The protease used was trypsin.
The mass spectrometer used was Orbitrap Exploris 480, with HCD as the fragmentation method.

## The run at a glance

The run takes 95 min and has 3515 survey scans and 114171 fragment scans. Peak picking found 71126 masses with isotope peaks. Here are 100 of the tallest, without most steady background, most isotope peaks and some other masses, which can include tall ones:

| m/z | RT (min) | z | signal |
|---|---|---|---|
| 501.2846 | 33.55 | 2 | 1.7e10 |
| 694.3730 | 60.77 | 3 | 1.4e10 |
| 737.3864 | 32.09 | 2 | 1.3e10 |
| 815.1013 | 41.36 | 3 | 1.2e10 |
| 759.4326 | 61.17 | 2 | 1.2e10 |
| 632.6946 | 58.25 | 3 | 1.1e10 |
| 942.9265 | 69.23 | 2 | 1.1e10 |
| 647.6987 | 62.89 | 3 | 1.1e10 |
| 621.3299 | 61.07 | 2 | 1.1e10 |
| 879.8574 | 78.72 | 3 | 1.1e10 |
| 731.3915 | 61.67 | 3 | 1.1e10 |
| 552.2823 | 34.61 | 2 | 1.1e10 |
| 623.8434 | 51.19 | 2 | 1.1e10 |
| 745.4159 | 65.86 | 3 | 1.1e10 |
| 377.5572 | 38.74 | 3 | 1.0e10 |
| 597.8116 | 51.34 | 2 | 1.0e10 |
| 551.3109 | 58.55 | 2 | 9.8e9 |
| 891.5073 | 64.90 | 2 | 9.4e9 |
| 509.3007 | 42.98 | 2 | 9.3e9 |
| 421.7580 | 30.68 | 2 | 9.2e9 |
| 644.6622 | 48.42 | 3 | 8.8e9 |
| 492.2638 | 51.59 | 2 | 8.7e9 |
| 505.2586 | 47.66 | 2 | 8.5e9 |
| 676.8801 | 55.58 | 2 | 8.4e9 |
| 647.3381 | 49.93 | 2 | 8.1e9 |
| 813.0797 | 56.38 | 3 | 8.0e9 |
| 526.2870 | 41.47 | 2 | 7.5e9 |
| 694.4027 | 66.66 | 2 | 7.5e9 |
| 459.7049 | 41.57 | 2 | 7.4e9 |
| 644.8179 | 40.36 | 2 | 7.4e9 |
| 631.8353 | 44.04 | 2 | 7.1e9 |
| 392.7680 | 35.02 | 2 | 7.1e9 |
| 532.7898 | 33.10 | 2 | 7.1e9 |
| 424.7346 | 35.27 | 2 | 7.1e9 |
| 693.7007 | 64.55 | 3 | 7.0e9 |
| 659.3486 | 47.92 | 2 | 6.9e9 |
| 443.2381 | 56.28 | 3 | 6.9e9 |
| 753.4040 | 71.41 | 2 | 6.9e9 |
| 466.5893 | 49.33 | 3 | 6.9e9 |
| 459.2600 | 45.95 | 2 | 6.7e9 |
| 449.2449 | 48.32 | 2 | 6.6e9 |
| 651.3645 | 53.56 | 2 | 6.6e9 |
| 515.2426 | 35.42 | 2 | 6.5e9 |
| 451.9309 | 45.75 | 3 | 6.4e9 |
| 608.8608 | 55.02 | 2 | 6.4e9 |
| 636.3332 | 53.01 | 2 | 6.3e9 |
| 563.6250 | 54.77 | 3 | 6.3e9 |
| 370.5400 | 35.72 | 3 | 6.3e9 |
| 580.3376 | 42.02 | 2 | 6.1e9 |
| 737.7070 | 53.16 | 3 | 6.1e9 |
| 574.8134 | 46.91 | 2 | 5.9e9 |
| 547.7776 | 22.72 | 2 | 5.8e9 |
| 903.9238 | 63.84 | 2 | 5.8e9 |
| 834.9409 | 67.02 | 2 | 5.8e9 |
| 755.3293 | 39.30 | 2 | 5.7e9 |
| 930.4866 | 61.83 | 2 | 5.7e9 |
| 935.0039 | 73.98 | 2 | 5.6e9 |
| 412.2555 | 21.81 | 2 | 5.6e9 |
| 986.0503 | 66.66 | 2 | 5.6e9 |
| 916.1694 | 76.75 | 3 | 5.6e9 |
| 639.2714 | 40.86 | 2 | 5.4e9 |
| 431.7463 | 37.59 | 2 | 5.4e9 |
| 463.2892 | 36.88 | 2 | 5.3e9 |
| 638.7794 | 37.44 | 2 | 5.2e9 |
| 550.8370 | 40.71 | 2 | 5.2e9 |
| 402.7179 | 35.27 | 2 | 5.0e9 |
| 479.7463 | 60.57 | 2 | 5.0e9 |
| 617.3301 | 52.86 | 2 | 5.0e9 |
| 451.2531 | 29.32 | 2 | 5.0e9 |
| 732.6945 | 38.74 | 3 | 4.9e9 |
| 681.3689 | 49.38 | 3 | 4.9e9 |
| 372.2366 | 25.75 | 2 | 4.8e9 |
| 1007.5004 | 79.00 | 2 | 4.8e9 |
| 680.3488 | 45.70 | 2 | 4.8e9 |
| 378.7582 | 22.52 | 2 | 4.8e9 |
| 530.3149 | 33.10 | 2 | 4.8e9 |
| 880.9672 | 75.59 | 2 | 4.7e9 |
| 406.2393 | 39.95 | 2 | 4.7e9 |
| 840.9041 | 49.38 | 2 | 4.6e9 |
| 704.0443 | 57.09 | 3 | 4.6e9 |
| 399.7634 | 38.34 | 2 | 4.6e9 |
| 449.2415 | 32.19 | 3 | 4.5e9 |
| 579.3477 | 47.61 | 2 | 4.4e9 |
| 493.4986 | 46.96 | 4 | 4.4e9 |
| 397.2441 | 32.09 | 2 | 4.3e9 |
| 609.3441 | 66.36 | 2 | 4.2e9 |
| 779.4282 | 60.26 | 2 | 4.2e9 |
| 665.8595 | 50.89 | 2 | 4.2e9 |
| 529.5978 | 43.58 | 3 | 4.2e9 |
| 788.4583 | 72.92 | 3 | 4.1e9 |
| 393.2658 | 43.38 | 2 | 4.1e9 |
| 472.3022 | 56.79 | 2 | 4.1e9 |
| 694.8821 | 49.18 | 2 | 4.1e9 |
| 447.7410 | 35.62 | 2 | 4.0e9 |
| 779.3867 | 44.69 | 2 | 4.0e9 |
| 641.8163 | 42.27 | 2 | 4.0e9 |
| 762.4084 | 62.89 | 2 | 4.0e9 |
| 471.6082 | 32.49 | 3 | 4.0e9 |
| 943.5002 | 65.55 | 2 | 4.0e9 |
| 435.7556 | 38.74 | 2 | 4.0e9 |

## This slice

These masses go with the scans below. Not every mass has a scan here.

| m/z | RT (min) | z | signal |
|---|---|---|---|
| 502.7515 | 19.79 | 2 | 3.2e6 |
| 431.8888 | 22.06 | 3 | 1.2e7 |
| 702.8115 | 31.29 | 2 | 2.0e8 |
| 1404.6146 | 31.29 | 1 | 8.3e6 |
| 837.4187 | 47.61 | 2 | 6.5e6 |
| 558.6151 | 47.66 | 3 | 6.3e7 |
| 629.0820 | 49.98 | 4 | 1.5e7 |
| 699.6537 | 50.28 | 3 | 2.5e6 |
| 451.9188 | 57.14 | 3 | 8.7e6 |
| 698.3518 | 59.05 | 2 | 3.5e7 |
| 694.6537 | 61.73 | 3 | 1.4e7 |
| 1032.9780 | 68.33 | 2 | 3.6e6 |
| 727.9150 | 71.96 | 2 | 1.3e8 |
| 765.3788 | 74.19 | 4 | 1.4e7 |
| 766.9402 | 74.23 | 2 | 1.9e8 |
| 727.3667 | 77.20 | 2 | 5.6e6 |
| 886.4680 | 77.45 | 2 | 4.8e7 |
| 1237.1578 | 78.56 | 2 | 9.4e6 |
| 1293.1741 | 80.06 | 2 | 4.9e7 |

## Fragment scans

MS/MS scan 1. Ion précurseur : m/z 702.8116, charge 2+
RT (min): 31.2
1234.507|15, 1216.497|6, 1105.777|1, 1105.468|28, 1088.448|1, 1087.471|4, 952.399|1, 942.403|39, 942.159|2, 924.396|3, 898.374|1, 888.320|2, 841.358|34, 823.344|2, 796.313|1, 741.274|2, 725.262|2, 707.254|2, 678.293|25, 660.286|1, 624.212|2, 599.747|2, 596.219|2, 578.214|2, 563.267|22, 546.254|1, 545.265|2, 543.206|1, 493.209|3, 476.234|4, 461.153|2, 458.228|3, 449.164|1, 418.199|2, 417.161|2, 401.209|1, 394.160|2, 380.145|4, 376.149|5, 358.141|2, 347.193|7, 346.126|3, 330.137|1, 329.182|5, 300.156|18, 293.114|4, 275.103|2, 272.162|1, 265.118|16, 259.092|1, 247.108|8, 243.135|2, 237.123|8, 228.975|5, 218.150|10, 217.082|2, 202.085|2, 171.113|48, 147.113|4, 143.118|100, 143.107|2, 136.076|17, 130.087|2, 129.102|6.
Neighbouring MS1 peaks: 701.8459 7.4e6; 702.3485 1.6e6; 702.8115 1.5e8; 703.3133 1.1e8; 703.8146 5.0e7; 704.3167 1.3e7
Best candidate: GIEYTYDSEEAK (prob. 99%)
Marked peaks: y1-H2O = 129.10 | y1-NH3 = 130.09 | imm Y = 136.08 | a2 = 143.12 | y1 = 147.11 | b2 = 171.11 | SE internal = 217.08 | y2 = 218.15 | YT-CO internal = 237.12 | IE internal = 243.14 | YT-H2O internal = 247.11 | EE internal = 259.09 | YT internal = 265.12 | a3 = 272.16 | EY-H2O internal = 275.10 | EY internal = 293.11 | b3 = 300.16 | y3-H2O = 329.18 | SEE internal = 346.13 | y3 = 347.19 | EYT-H2O internal = 376.15 | TYD internal = 380.15 | EYT internal = 394.16 | SEEA internal = 417.16 | y4-H2O = 458.23 | DSEE internal = 461.15 | y4 = 476.23 | YTYD internal = 543.21 | b5-H2O = 546.25 | y5 = 563.27 | y6-H2O = 660.29 | y6 = 678.29 | y7-H2O = 823.34 | y7 = 841.36 | y8-H2O = 924.40 | y8 = 942.40 | y9-NH3 = 1088.45 | y9 = 1105.47 | y10-H2O = 1216.50 | y10 = 1234.51

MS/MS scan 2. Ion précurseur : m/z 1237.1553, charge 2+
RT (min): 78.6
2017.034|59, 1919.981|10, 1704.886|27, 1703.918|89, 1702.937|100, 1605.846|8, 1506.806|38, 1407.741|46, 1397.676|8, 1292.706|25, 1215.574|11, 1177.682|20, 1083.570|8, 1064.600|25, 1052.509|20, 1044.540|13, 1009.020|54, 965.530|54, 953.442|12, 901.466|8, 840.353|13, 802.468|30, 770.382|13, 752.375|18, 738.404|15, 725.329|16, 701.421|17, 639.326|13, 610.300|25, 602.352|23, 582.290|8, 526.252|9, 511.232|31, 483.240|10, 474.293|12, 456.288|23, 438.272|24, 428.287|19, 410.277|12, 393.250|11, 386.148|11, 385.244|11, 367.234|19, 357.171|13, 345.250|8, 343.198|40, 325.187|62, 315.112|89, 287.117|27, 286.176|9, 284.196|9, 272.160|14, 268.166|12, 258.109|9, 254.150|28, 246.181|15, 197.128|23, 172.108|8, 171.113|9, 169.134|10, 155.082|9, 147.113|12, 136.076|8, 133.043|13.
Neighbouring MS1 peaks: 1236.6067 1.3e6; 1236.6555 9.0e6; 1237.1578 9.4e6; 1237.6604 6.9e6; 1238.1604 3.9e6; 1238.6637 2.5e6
Best candidate: LGLTAPGC[+57.0215]PVVDDLVYTVQEVVK via the M+1 peak (prob. 99%)
Marked peaks: imm C(cam) = 133.04 | imm Y = 136.08 | y1 = 147.11 | PG internal = 155.08 | PV-CO internal = 169.13 | b2 = 171.11 | PV internal = 197.13 | y2 = 246.18 | GLT-H2O internal = 254.15 | QE internal = 258.11 | LTA-H2O internal = 268.17 | GLT internal = 272.16 | b3 = 284.20 | LTA internal = 286.18 | PGC[+57.0215] internal = 315.11 | GLTA internal = 343.20 | y3 = 345.25 | b4-H2O = 367.23 | b4 = 385.24 | APGC[+57.0215] internal = 386.15 | b5-H2O = 438.27 | y4 = 474.29 | PGC[+57.0215]PV internal = 511.23 | PVVDD internal = 526.25 | y5 = 602.35 | PGC[+57.0215]PVV internal = 610.30 | y6 = 701.42 | b8-H2O = 752.38 | b8 = 770.38 | y7 = 802.47 | y8 = 965.53 | y18^2+ = 1009.02 | y19^2+ = 1044.54 | y9 = 1064.60 | y10 = 1177.68 | y11 = 1292.71 | y12 = 1407.74 | y13 = 1506.81 | y15 = 1702.94 | y17 = 1919.98 | y18 = 2017.03

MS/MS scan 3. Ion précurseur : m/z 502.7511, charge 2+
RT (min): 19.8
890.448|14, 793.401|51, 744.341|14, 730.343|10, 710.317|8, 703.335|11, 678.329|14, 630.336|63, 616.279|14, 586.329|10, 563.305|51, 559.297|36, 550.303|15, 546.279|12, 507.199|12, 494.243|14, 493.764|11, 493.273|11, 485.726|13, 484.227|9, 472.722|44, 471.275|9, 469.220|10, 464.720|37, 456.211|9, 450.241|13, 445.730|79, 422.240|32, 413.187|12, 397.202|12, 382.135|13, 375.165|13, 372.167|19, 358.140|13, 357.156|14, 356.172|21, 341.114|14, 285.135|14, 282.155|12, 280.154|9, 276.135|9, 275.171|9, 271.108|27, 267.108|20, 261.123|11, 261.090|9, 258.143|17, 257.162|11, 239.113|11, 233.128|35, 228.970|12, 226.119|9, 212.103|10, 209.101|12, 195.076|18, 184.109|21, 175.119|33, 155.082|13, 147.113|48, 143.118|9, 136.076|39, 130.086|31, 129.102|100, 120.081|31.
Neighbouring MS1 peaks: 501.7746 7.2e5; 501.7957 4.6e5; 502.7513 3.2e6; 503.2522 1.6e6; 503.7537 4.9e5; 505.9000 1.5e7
Best candidate: NPYAHFQK (prob. 99%)
Marked peaks: imm F = 120.08 | y1-H2O = 129.10 | y1-NH3 = 130.09 | imm Y = 136.08 | y1 = 147.11 | a2 = 184.11 | b2-NH3 = 195.08 | b2 = 212.10 | PY-CO internal = 233.13 | y2-H2O = 257.16 | y2-NH3 = 258.14 | PY internal = 261.12 | y2 = 275.17 | FQ internal = 276.14 | y4^2+ = 280.15 | HF internal = 285.14 | AHF internal = 356.17 | b3-H2O = 357.16 | b3-NH3 = 358.14 | YAH internal = 372.17 | b3 = 375.17 | y6^2+ = 397.20 | y3 = 422.24 | y7^2+ = 445.73 | PYAH internal = 469.22 | AHFQ internal = 484.23 | p-NH3^2+ = 494.24 | y4 = 559.30 | y5 = 630.34 | y6 = 793.40 | y7 = 890.45

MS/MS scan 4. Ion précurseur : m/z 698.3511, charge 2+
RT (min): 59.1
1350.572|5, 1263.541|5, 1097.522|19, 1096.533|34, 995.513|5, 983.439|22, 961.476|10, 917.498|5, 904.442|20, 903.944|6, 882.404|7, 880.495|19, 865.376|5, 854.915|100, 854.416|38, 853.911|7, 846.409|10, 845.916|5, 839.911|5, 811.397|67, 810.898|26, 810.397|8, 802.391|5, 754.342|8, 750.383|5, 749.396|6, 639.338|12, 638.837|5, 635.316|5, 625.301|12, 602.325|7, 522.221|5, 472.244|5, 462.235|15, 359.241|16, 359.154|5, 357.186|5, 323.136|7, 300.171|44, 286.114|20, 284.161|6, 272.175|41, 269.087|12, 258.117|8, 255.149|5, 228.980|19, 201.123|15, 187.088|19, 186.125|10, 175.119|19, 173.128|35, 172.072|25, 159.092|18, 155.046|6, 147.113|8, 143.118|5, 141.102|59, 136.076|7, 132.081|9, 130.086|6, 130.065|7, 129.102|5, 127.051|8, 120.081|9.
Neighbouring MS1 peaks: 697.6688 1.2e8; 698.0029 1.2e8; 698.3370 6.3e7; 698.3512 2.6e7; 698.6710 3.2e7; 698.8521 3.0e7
Best candidate: LWLTQEYWEK (prob. 99%)
Marked peaks: y1-H2O = 129.10 | y1-NH3 = 130.09 | imm Y = 136.08 | y1 = 147.11 | imm W = 159.09 | a2 = 272.18 | b2 = 300.17 | TQE internal = 359.15 | y3 = 462.24 | LTQE internal = 472.24 | TQEY internal = 522.22 | y4 = 625.30 | y5 = 754.34 | y6-NH3 = 865.38 | y6 = 882.40 | y7 = 983.44 | y8 = 1096.53

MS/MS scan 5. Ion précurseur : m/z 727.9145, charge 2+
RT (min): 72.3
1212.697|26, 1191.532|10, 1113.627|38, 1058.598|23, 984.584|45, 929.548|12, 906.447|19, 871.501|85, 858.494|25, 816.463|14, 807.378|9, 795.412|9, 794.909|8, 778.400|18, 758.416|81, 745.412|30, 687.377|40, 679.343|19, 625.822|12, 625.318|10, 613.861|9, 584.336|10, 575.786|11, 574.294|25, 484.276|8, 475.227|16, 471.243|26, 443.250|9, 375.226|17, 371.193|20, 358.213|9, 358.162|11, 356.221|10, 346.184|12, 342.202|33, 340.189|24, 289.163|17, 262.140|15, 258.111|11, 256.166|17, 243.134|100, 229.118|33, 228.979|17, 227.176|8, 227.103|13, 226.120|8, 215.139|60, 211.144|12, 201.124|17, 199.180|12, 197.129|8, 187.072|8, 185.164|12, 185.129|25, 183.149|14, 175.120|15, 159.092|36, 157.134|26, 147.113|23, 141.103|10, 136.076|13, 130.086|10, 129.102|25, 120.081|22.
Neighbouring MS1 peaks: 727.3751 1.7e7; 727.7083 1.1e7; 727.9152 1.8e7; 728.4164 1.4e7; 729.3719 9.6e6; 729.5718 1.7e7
Best candidate: LEVEIIALVENGR (prob. 99%)
Marked peaks: IA-CO internal = 157.13 | y1 = 175.12 | IA internal = 185.13 | II-CO internal = 199.18 | EV-CO internal = 201.12 | a2 = 215.14 | II internal = 227.18 | EV internal = 229.12 | b2 = 243.13 | b3 = 342.20 | y3 = 346.18 | EII internal = 356.22 | EVE internal = 358.16 | a4 = 443.25 | b4 = 471.24 | y4 = 475.23 | y5 = 574.29 | y6 = 687.38 | y7 = 758.42 | y8 = 871.50 | y9 = 984.58 | y10 = 1113.63 | y11 = 1212.70

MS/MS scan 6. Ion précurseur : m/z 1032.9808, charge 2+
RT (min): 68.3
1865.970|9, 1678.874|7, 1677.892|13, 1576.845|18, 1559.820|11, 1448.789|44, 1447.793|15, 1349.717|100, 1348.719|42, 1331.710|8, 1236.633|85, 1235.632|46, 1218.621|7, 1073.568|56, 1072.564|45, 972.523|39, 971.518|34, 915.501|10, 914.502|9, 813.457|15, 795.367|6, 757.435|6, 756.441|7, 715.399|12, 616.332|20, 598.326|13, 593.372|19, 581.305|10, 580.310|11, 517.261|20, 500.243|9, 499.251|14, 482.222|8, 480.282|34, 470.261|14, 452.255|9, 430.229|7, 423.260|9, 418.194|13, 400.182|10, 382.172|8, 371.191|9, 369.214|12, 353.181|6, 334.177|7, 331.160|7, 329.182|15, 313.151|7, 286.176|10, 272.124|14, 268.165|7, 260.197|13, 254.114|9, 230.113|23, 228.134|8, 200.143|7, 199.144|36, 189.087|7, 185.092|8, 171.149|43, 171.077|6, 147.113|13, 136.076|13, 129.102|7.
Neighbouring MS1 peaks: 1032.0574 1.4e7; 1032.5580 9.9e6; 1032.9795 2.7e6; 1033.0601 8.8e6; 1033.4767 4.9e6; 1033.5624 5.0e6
Best candidate: HLDMEVEFVGDVMGPYAR (prob. 60%) or another sequence or form (prob. 40%)
Marked peaks: imm Y = 136.08

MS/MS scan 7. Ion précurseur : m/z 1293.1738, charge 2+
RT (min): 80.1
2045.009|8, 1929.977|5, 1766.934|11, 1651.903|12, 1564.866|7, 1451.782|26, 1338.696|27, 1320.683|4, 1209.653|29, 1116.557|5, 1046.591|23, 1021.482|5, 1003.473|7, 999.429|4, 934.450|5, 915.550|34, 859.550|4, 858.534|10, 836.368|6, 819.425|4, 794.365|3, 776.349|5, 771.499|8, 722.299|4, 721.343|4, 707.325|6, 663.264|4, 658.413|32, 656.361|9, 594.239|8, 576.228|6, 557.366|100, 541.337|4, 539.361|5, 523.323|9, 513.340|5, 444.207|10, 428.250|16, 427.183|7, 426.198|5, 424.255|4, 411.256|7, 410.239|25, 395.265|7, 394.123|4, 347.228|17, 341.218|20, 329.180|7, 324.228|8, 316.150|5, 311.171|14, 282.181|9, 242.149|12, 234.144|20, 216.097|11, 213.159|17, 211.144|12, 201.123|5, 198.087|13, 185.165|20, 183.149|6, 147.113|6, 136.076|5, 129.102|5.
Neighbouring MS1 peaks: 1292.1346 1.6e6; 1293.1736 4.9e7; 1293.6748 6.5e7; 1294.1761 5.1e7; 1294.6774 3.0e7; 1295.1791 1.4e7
Best candidate: VLQSIDYDSLLEYMGSLTPLLSK (prob. 99%)
Marked peaks: y1-H2O = 129.10 | imm Y = 136.08 | y1 = 147.11 | PL-CO internal = 183.15 | a2 = 185.17 | QS-H2O internal = 198.09 | SI internal = 201.12 | PL internal = 211.14 | b2 = 213.16 | QS internal = 216.10 | y2 = 234.14 | LQ internal = 242.15 | LQS-H2O internal = 311.17 | SID internal = 316.15 | PLL internal = 324.23 | LQS internal = 329.18 | b3 = 341.22 | y3 = 347.23 | DYD internal = 394.12 | b4-H2O = 410.24 | b4 = 428.25 | QSID internal = 444.21 | a5 = 513.34 | b5-H2O = 523.32 | b5 = 541.34 | y5 = 557.37 | b6 = 656.36 | y6 = 658.41 | y7 = 771.50 | b7 = 819.43 | y8 = 858.53 | y9 = 915.55 | b8 = 934.45 | b9-H2O = 1003.47 | b9 = 1021.48 | y10 = 1046.59 | b10-H2O = 1116.56 | y11 = 1209.65 | y12-H2O = 1320.68 | y12 = 1338.70 | y13 = 1451.78 | y14 = 1564.87 | y15 = 1651.90 | y16 = 1766.93 | y17 = 1929.98 | y18 = 2045.01

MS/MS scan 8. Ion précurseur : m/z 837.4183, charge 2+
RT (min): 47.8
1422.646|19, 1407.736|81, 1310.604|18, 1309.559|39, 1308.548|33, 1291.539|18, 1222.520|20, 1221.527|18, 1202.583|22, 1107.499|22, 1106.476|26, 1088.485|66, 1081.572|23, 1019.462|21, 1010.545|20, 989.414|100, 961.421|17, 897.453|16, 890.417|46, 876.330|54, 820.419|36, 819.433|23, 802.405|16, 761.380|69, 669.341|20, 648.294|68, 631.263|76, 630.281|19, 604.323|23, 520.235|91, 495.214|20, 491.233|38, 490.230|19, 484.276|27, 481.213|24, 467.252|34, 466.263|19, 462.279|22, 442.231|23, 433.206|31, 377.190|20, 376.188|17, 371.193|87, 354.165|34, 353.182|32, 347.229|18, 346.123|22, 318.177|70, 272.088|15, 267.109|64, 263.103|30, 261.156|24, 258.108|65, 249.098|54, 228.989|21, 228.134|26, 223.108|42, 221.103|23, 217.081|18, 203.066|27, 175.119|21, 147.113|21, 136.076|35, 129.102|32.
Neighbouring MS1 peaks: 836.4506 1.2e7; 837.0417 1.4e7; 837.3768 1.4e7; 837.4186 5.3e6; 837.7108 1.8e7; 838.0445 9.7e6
Best candidate: EHPTQALIDMYTVR (prob. 90%)
Marked peaks: imm Y = 136.08 | y1 = 175.12 | b2-H2O = 249.10 | b2 = 267.11 | y5 = 669.34 | y7 = 897.45 | y8 = 1010.55 | y9 = 1081.57 | y12 = 1407.74

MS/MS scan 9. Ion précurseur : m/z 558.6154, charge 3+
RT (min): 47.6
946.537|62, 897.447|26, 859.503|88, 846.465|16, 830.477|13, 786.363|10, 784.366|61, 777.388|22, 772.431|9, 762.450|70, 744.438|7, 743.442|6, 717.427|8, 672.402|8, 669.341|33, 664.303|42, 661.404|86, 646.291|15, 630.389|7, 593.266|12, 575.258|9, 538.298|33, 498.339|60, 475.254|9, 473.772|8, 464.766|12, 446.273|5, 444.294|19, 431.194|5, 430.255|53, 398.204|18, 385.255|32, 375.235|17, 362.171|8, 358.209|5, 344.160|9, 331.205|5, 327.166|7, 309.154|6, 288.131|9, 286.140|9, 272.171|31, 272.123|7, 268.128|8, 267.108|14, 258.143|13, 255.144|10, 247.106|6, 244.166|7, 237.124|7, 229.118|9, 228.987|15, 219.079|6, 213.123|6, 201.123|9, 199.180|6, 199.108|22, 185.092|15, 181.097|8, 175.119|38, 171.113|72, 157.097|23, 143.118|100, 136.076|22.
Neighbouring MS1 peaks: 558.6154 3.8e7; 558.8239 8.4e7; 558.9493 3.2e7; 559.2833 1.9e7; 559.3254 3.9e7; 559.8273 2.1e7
Same neutral mass as scan 8, at another charge and at about the same time. Recurring here: scan 8's b2, y1, y5 and y7.
Best candidate: EHPTQALIDMYTVR (prob. 99%)
Marked peaks: imm Y = 136.08 | y1 = 175.12 | b2 = 267.11 | b5-H2O^2+ = 288.13 | PTQ-H2O internal = 309.15 | PTQ internal = 327.17 | y3-NH3 = 358.21 | y3 = 375.24 | PTQA internal = 398.20 | y4 = 538.30 | b5-H2O = 575.26 | b5 = 593.27 | b6-H2O = 646.29 | b6 = 664.30 | y5 = 669.34 | b7 = 777.39 | y6 = 784.37 | y7 = 897.45
Looks chimeric with: GISPTYIIPR (2+, m/z 558.82): b2 = 171.11 | b3 = 258.14 | y2 = 272.17 | y3 = 385.26 | y4 = 498.34 | y5 = 661.40 | y6 = 762.45 | y7 = 859.50 | y8 = 946.54

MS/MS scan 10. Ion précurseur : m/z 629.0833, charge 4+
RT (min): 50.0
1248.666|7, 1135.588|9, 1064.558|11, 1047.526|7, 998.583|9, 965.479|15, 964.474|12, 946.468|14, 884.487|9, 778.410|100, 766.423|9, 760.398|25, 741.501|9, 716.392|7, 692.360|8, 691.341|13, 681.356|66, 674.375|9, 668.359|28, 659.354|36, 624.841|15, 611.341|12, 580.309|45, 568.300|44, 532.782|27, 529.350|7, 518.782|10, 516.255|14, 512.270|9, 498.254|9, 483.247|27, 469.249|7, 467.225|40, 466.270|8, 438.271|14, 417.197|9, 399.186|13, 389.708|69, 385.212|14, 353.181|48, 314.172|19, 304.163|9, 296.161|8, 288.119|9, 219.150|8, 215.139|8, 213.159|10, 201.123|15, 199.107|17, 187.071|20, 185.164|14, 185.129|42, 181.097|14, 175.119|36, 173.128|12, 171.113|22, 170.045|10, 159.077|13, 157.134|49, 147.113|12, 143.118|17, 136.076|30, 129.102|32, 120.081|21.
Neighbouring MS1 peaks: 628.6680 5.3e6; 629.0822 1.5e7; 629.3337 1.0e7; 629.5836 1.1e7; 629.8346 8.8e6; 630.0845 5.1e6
Best candidate: ALEAMKPSHVAISLTGEPTLYER (prob. 99%)
Marked peaks: imm Y = 136.08 | VA-CO internal = 143.12 | a2 = 157.13 | TG internal = 159.08 | VA internal = 171.11 | IS-CO internal = 173.13 | y1 = 175.12 | PT-H2O internal = 181.10 | b2 = 185.13 | GE internal = 187.07 | PT internal = 199.11 | IS internal = 201.12 | LT internal = 215.14 | TGE internal = 288.12 | b3-H2O = 296.16 | y2 = 304.16 | b3 = 314.17 | b4 = 385.21 | y6^2+ = 389.71 | y3 = 467.23 | b9^2+ = 483.25 | b10^2+ = 532.78 | b11^2+ = 568.30 | y4 = 580.31 | b12^2+ = 624.84 | b13-H2O^2+ = 659.35 | b13^2+ = 668.36 | y5 = 681.36 | b14-NH3^2+ = 716.39 | y6-H2O = 760.40 | b15-H2O^2+ = 766.42 | y6 = 778.41 | y8-H2O = 946.47 | y8 = 964.47 | b9 = 965.48 | b10-NH3 = 1047.53 | b10 = 1064.56 | b11 = 1135.59 | b12 = 1248.67

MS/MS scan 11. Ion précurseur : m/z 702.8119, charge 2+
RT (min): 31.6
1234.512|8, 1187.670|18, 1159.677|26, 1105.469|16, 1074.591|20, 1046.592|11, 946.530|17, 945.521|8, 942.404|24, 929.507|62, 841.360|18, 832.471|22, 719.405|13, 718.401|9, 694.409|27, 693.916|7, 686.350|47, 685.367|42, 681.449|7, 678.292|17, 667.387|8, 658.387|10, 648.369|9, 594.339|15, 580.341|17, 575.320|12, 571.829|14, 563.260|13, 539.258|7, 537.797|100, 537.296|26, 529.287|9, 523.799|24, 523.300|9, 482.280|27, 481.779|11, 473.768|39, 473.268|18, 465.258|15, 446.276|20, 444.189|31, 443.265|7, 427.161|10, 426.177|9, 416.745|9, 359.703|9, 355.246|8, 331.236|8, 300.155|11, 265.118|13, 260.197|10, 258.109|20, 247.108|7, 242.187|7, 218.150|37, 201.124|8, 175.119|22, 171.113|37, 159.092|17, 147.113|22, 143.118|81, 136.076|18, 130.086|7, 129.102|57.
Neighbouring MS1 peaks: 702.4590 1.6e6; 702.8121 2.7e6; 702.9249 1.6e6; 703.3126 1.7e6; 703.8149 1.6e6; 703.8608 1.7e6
Same precursor as scan 1 and at about the same time. Recurring here: scan 1's b3, y1, y2, y6, y7, y8, y9 and y10.
Best candidate: GIEYTYDSEEAK (prob. 99%)
Marked peaks: y1-H2O = 129.10 | y1-NH3 = 130.09 | imm Y = 136.08 | a2 = 143.12 | y1 = 147.11 | b2 = 171.11 | y2-NH3 = 201.12 | y2 = 218.15 | b3 = 300.16 | y6 = 678.29 | y7 = 841.36 | y8 = 942.40 | y9 = 1105.47 | y10 = 1234.51

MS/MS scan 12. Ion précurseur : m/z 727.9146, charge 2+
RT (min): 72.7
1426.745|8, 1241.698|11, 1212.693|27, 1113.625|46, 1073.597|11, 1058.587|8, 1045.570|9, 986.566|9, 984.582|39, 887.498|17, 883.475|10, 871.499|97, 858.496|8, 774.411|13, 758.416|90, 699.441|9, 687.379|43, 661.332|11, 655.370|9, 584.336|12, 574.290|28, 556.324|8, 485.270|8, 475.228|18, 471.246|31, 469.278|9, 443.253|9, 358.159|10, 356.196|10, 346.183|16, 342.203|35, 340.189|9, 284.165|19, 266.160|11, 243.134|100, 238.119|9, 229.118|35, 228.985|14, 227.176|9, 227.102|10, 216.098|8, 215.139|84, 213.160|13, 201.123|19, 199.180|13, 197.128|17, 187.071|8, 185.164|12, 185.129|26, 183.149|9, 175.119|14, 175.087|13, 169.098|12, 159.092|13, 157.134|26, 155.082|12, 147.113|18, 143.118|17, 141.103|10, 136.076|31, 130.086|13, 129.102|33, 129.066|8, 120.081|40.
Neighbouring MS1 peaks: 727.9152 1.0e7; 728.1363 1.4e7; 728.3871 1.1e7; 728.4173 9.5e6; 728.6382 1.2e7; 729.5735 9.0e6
Same precursor as scan 5 and at about the same time. The peaks in common include scan 5's y4, y5, y6, y7, y8, y9, y10 and y11.
Best candidate: LEVEIIALVENGR (prob. 99%)
Marked peaks: IA-CO internal = 157.13 | y1 = 175.12 | IA internal = 185.13 | LV-CO internal = 185.16 | II-CO internal = 199.18 | EV-CO internal = 201.12 | LV internal = 213.16 | a2 = 215.14 | II internal = 227.18 | EV internal = 229.12 | b2 = 243.13 | b3 = 342.20 | y3 = 346.18 | EVE internal = 358.16 | a4 = 443.25 | b4 = 471.25 | y4 = 475.23 | y5 = 574.29 | y6 = 687.38 | y7 = 758.42 | y8 = 871.50 | y9 = 984.58 | y10 = 1113.63 | y11 = 1212.69

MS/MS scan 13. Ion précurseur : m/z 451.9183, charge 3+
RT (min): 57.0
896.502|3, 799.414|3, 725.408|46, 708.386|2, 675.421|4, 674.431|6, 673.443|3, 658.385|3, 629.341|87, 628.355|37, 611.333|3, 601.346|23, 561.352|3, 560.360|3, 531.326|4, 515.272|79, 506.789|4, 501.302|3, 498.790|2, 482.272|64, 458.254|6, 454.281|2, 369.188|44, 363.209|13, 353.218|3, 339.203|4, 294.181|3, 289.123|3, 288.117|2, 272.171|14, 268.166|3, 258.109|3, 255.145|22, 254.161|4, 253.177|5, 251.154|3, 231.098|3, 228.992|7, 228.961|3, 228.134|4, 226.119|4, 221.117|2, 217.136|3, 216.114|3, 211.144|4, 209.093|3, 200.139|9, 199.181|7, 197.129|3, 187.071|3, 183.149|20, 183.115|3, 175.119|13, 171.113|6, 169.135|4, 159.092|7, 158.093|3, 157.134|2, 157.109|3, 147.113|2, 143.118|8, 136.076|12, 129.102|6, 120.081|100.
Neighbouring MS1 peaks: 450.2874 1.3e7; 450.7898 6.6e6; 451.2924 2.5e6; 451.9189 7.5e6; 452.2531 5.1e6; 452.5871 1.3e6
Best candidate: RPDLFPLGWPR (prob. 99%)
Marked peaks: imm F = 120.08 | LG-CO internal = 143.12 | y1-H2O = 157.11 | y1-NH3 = 158.09 | imm W = 159.09 | LG internal = 171.11 | y1 = 175.12 | PL-CO internal = 183.15 | PL internal = 211.14 | y3-NH3^2+ = 221.12 | b2 = 254.16 | y2-NH3 = 255.15 | PLG internal = 268.17 | y2 = 272.17 | y6^2+ = 363.21 | b3 = 369.19 | y3 = 458.25 | b4 = 482.27 | y4 = 515.27 | a5 = 601.35 | b5-H2O = 611.33 | y5 = 628.36 | b5 = 629.34 | b6-H2O = 708.39 | y6 = 725.41 | b8 = 896.50

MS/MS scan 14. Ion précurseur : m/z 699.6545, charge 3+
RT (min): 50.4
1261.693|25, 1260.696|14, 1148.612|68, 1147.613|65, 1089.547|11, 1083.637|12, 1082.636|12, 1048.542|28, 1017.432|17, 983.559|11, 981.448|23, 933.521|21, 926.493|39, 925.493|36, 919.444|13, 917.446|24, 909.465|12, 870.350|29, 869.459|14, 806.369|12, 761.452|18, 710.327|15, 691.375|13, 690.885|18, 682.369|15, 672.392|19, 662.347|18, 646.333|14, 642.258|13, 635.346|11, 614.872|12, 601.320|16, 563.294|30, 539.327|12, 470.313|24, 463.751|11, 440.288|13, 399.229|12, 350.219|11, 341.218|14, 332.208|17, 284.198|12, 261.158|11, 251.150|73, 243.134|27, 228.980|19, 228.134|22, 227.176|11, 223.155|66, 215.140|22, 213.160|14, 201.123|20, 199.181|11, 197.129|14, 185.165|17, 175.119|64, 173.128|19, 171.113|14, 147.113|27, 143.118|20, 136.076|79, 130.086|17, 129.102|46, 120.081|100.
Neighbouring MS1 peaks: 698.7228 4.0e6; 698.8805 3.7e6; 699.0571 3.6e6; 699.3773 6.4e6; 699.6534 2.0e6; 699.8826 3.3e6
Best candidate: HLDM[+15.9949]EVEFVGDVM[+15.9949]GPYAR (prob. 90%)
Marked peaks: imm F = 120.08 | imm Y = 136.08 | y1 = 175.12 | a2 = 223.16 | b2 = 251.15 | y5 = 563.29 | b5 = 642.26 | y6-CH4SO = 646.33 | y6 = 710.33 | b7-CH4SO = 806.37 | y9-CH4SO = 917.45 | y9 = 981.45 | b8 = 1017.43
Looks chimeric with: HLVDGDIVIFNR (2+, m/z 699.38): b3 = 350.22 | y8 = 933.52 | y9 = 1048.54 | y10 = 1147.61 | y11 = 1260.70

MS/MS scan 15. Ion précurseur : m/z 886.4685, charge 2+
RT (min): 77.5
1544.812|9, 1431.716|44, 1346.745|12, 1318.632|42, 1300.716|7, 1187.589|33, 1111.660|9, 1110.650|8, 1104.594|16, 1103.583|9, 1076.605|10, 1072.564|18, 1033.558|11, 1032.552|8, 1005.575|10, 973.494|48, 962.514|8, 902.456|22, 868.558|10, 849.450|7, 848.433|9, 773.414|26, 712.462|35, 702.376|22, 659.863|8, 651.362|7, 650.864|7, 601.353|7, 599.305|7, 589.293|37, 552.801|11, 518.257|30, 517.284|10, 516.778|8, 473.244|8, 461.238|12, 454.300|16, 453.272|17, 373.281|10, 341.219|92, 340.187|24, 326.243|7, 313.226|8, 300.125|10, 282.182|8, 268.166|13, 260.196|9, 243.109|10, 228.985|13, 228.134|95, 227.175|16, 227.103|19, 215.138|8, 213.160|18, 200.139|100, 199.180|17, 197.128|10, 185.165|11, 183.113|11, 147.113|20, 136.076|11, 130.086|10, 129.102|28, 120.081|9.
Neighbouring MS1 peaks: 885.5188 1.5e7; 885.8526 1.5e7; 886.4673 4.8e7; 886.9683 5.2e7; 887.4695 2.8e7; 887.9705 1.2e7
Best candidate: unassigned
Some peaks fit a peptide that may have been co-isolated: KPVM[+15.9949]NYVLAALTLLNQGVPEIIIK (3+, m/z 885.18): y1 = 147.11 | y2 = 260.20 | y3 = 373.28 | y6 = 712.46 | b7 = 848.43 | b9 = 1032.55 | y10 = 1110.65

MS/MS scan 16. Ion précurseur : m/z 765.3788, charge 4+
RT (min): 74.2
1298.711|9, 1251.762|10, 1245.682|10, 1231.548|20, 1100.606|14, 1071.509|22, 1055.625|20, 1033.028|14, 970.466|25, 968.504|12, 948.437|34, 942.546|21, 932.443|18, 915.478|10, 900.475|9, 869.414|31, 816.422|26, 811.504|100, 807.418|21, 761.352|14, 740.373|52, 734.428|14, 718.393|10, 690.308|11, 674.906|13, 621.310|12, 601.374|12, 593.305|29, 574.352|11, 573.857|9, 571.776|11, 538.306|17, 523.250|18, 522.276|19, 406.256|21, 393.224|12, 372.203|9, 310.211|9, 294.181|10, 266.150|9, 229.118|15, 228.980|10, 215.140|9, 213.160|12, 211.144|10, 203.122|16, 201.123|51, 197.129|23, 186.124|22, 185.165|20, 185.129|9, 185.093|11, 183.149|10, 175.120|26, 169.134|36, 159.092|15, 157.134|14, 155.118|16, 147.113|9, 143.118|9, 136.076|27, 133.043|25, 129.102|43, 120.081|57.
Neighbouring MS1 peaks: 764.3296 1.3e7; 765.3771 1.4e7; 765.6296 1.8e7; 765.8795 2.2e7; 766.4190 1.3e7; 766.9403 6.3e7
Best candidate: GKWLFLFAHPADFTPVC[+57.0215]TTEFAEFAR (prob. 99%)
Marked peaks: imm F = 120.08 | imm C(cam) = 133.04 | imm W = 159.09 | y1 = 175.12 | b2 = 186.12 | b3 = 372.20 | y3 = 393.22 | y5 = 593.31 | y6 = 740.37 | b14-H2O^2+ = 807.42 | b14^2+ = 816.42 | y7 = 869.41 | y8 = 970.47 | y9 = 1071.51 | b9 = 1100.61 | y10 = 1231.55

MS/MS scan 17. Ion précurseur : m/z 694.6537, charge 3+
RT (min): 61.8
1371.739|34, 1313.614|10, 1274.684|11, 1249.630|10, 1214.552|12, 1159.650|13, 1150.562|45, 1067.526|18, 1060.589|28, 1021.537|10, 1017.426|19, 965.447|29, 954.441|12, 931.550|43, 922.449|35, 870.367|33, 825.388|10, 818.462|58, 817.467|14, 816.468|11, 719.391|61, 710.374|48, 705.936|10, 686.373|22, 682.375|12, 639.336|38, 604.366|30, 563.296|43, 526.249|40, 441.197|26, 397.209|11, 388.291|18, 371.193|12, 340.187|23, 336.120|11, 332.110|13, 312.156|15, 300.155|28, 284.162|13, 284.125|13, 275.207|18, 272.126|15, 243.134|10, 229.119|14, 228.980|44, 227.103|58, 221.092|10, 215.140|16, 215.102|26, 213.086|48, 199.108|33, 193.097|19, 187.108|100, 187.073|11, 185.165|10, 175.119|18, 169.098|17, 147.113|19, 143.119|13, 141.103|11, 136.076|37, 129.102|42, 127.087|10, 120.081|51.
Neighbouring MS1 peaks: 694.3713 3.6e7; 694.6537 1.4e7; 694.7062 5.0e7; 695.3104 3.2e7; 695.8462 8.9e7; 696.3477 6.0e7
Best candidate: HLDM[+15.9949]EVEFVGDVMGPYAR via the M+1 peak (prob. 45%) or another sequence or form (prob. 55%)
Marked peaks: imm F = 120.08 | imm Y = 136.08 | y1 = 175.12 | y7^2+ = 397.21 | y5 = 563.30 | b7 = 870.37 | y9 = 965.45 | b8 = 1017.43

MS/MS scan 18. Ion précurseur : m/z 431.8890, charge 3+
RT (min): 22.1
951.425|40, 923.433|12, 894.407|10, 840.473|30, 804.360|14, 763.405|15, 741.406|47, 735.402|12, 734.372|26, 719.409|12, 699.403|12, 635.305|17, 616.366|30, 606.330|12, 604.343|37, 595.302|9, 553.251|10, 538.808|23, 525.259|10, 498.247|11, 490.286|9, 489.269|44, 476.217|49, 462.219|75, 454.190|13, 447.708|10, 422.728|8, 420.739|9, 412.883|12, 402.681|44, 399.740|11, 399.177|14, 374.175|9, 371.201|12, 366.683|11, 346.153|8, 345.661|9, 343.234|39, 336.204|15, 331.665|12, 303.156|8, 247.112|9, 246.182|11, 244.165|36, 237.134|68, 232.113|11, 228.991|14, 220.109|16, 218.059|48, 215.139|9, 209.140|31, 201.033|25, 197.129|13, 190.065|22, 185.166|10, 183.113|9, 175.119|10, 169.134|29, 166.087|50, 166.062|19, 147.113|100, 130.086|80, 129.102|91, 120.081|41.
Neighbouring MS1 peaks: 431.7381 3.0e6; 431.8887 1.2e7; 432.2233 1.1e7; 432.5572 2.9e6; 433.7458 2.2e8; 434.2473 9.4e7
Best candidate: GC[+57.0215]VHVHGGFPVK (prob. 99%)
Marked peaks: imm F = 120.08 | y1-H2O = 129.10 | y1-NH3 = 130.09 | y1 = 147.11 | PV-CO internal = 169.13 | a2 = 190.07 | PV internal = 197.13 | VH-CO internal = 209.14 | b2 = 218.06 | VH internal = 237.13 | y2 = 246.18 | VHV internal = 336.20 | y3 = 343.23 | b6^2+ = 345.66 | y7^2+ = 371.20 | b7^2+ = 374.18 | HGGF internal = 399.18 | b8^2+ = 402.68 | y11^3+ = 412.88 | y8^2+ = 420.74 | b4 = 454.19 | b9^2+ = 476.22 | y9^2+ = 489.27 | a5 = 525.26 | y10^2+ = 538.81 | b5 = 553.25 | y6 = 604.34 | y7 = 741.41 | b8 = 804.36 | y8 = 840.47 | a9 = 923.43 | b9 = 951.43

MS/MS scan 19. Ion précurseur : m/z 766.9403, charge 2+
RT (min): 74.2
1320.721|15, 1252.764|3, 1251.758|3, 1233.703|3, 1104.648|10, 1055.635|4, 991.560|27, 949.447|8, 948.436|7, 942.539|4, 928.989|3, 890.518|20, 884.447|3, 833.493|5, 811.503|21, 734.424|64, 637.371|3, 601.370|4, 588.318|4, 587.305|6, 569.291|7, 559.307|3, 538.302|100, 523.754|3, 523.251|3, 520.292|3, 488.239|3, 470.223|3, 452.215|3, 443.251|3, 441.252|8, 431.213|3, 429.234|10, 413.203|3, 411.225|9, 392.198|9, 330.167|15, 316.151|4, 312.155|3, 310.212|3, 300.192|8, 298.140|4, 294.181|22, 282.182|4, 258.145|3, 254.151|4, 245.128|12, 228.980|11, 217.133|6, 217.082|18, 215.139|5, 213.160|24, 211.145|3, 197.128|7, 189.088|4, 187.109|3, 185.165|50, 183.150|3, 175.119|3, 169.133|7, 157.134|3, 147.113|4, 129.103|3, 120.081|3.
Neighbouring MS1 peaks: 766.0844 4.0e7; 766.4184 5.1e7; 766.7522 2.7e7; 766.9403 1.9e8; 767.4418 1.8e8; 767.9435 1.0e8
Best candidate: LVSELTGVPVPFFK (prob. 99%)
Marked peaks: imm F = 120.08 | y1-H2O = 129.10 | y1 = 147.11 | VP-CO internal = 169.13 | a2 = 185.17 | VS internal = 187.11 | SE-CO internal = 189.09 | VP internal = 197.13 | b2 = 213.16 | LT internal = 215.14 | SE internal = 217.08 | PF-CO internal = 217.13 | PF internal = 245.13 | GVP internal = 254.15 | TGV internal = 258.15 | b3-H2O = 282.18 | y2 = 294.18 | VSE-H2O internal = 298.14 | b3 = 300.19 | SEL-H2O internal = 312.16 | VSE internal = 316.15 | SEL internal = 330.17 | PFF internal = 392.20 | b4-H2O = 411.23 | b4 = 429.23 | SELT internal = 431.21 | y3 = 441.25 | y4-H2O = 520.29 | y4 = 538.30 | PVPFF internal = 588.32 | y5 = 637.37 | y6 = 734.42 | y7 = 833.49 | y8 = 890.52 | y9 = 991.56 | y10 = 1104.65 | y12 = 1320.72

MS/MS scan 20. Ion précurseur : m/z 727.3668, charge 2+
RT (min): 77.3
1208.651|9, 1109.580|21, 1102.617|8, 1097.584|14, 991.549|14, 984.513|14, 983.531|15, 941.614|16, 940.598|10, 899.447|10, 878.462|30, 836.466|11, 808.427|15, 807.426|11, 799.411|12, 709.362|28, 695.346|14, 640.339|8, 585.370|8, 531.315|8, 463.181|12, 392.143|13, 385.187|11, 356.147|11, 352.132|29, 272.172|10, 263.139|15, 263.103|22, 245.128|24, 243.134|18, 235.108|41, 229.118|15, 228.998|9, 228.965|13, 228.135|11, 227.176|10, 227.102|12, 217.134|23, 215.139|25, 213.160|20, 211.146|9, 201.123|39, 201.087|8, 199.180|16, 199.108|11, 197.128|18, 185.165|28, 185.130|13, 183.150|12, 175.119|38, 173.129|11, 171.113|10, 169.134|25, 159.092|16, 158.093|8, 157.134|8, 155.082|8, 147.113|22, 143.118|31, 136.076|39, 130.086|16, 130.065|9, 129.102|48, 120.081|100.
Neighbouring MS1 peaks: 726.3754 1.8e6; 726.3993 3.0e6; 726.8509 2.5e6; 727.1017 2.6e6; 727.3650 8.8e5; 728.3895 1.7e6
Best candidate: DFEAIAFEAAELK (prob. 99%)
Marked peaks: imm F = 120.08 | y1-H2O = 129.10 | y1-NH3 = 130.09 | y1 = 147.11 | a2 = 235.11 | b2 = 263.10 | b3 = 392.14 | b4 = 463.18 | y5 = 531.32 | y7 = 807.43 | y8 = 878.46 | y9 = 991.55

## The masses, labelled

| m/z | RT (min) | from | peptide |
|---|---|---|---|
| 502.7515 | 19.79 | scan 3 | NPYAHFQK |
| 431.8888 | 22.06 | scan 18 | GC[+57.0215]VHVHGGFPVK |
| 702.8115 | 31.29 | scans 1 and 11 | GIEYTYDSEEAK |
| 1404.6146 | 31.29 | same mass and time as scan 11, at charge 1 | GIEYTYDSEEAK |
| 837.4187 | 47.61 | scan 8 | EHPTQALIDMYTVR |
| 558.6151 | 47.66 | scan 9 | EHPTQALIDMYTVR |
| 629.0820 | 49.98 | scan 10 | ALEAMKPSHVAISLTGEPTLYER |
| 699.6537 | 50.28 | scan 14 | HLDM[+15.9949]EVEFVGDVM[+15.9949]GPYAR |
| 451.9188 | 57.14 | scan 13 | RPDLFPLGWPR |
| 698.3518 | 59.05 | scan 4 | LWLTQEYWEK |
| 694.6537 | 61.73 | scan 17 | HLDM[+15.9949]EVEFVGDVMGPYAR via the M+1 peak (only a guess) |
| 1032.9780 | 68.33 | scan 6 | HLDMEVEFVGDVMGPYAR (uncertain) |
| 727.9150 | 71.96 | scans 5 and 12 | LEVEIIALVENGR |
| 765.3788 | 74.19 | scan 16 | GKWLFLFAHPADFTPVC[+57.0215]TTEFAEFAR |
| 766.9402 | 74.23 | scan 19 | LVSELTGVPVPFFK |
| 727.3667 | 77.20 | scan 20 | DFEAIAFEAAELK |
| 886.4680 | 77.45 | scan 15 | unknown |
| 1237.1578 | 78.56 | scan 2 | LGLTAPGC[+57.0215]PVVDDLVYTVQEVVK via the M+1 peak |
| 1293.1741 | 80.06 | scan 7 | VLQSIDYDSLLEYMGSLTPLLSK |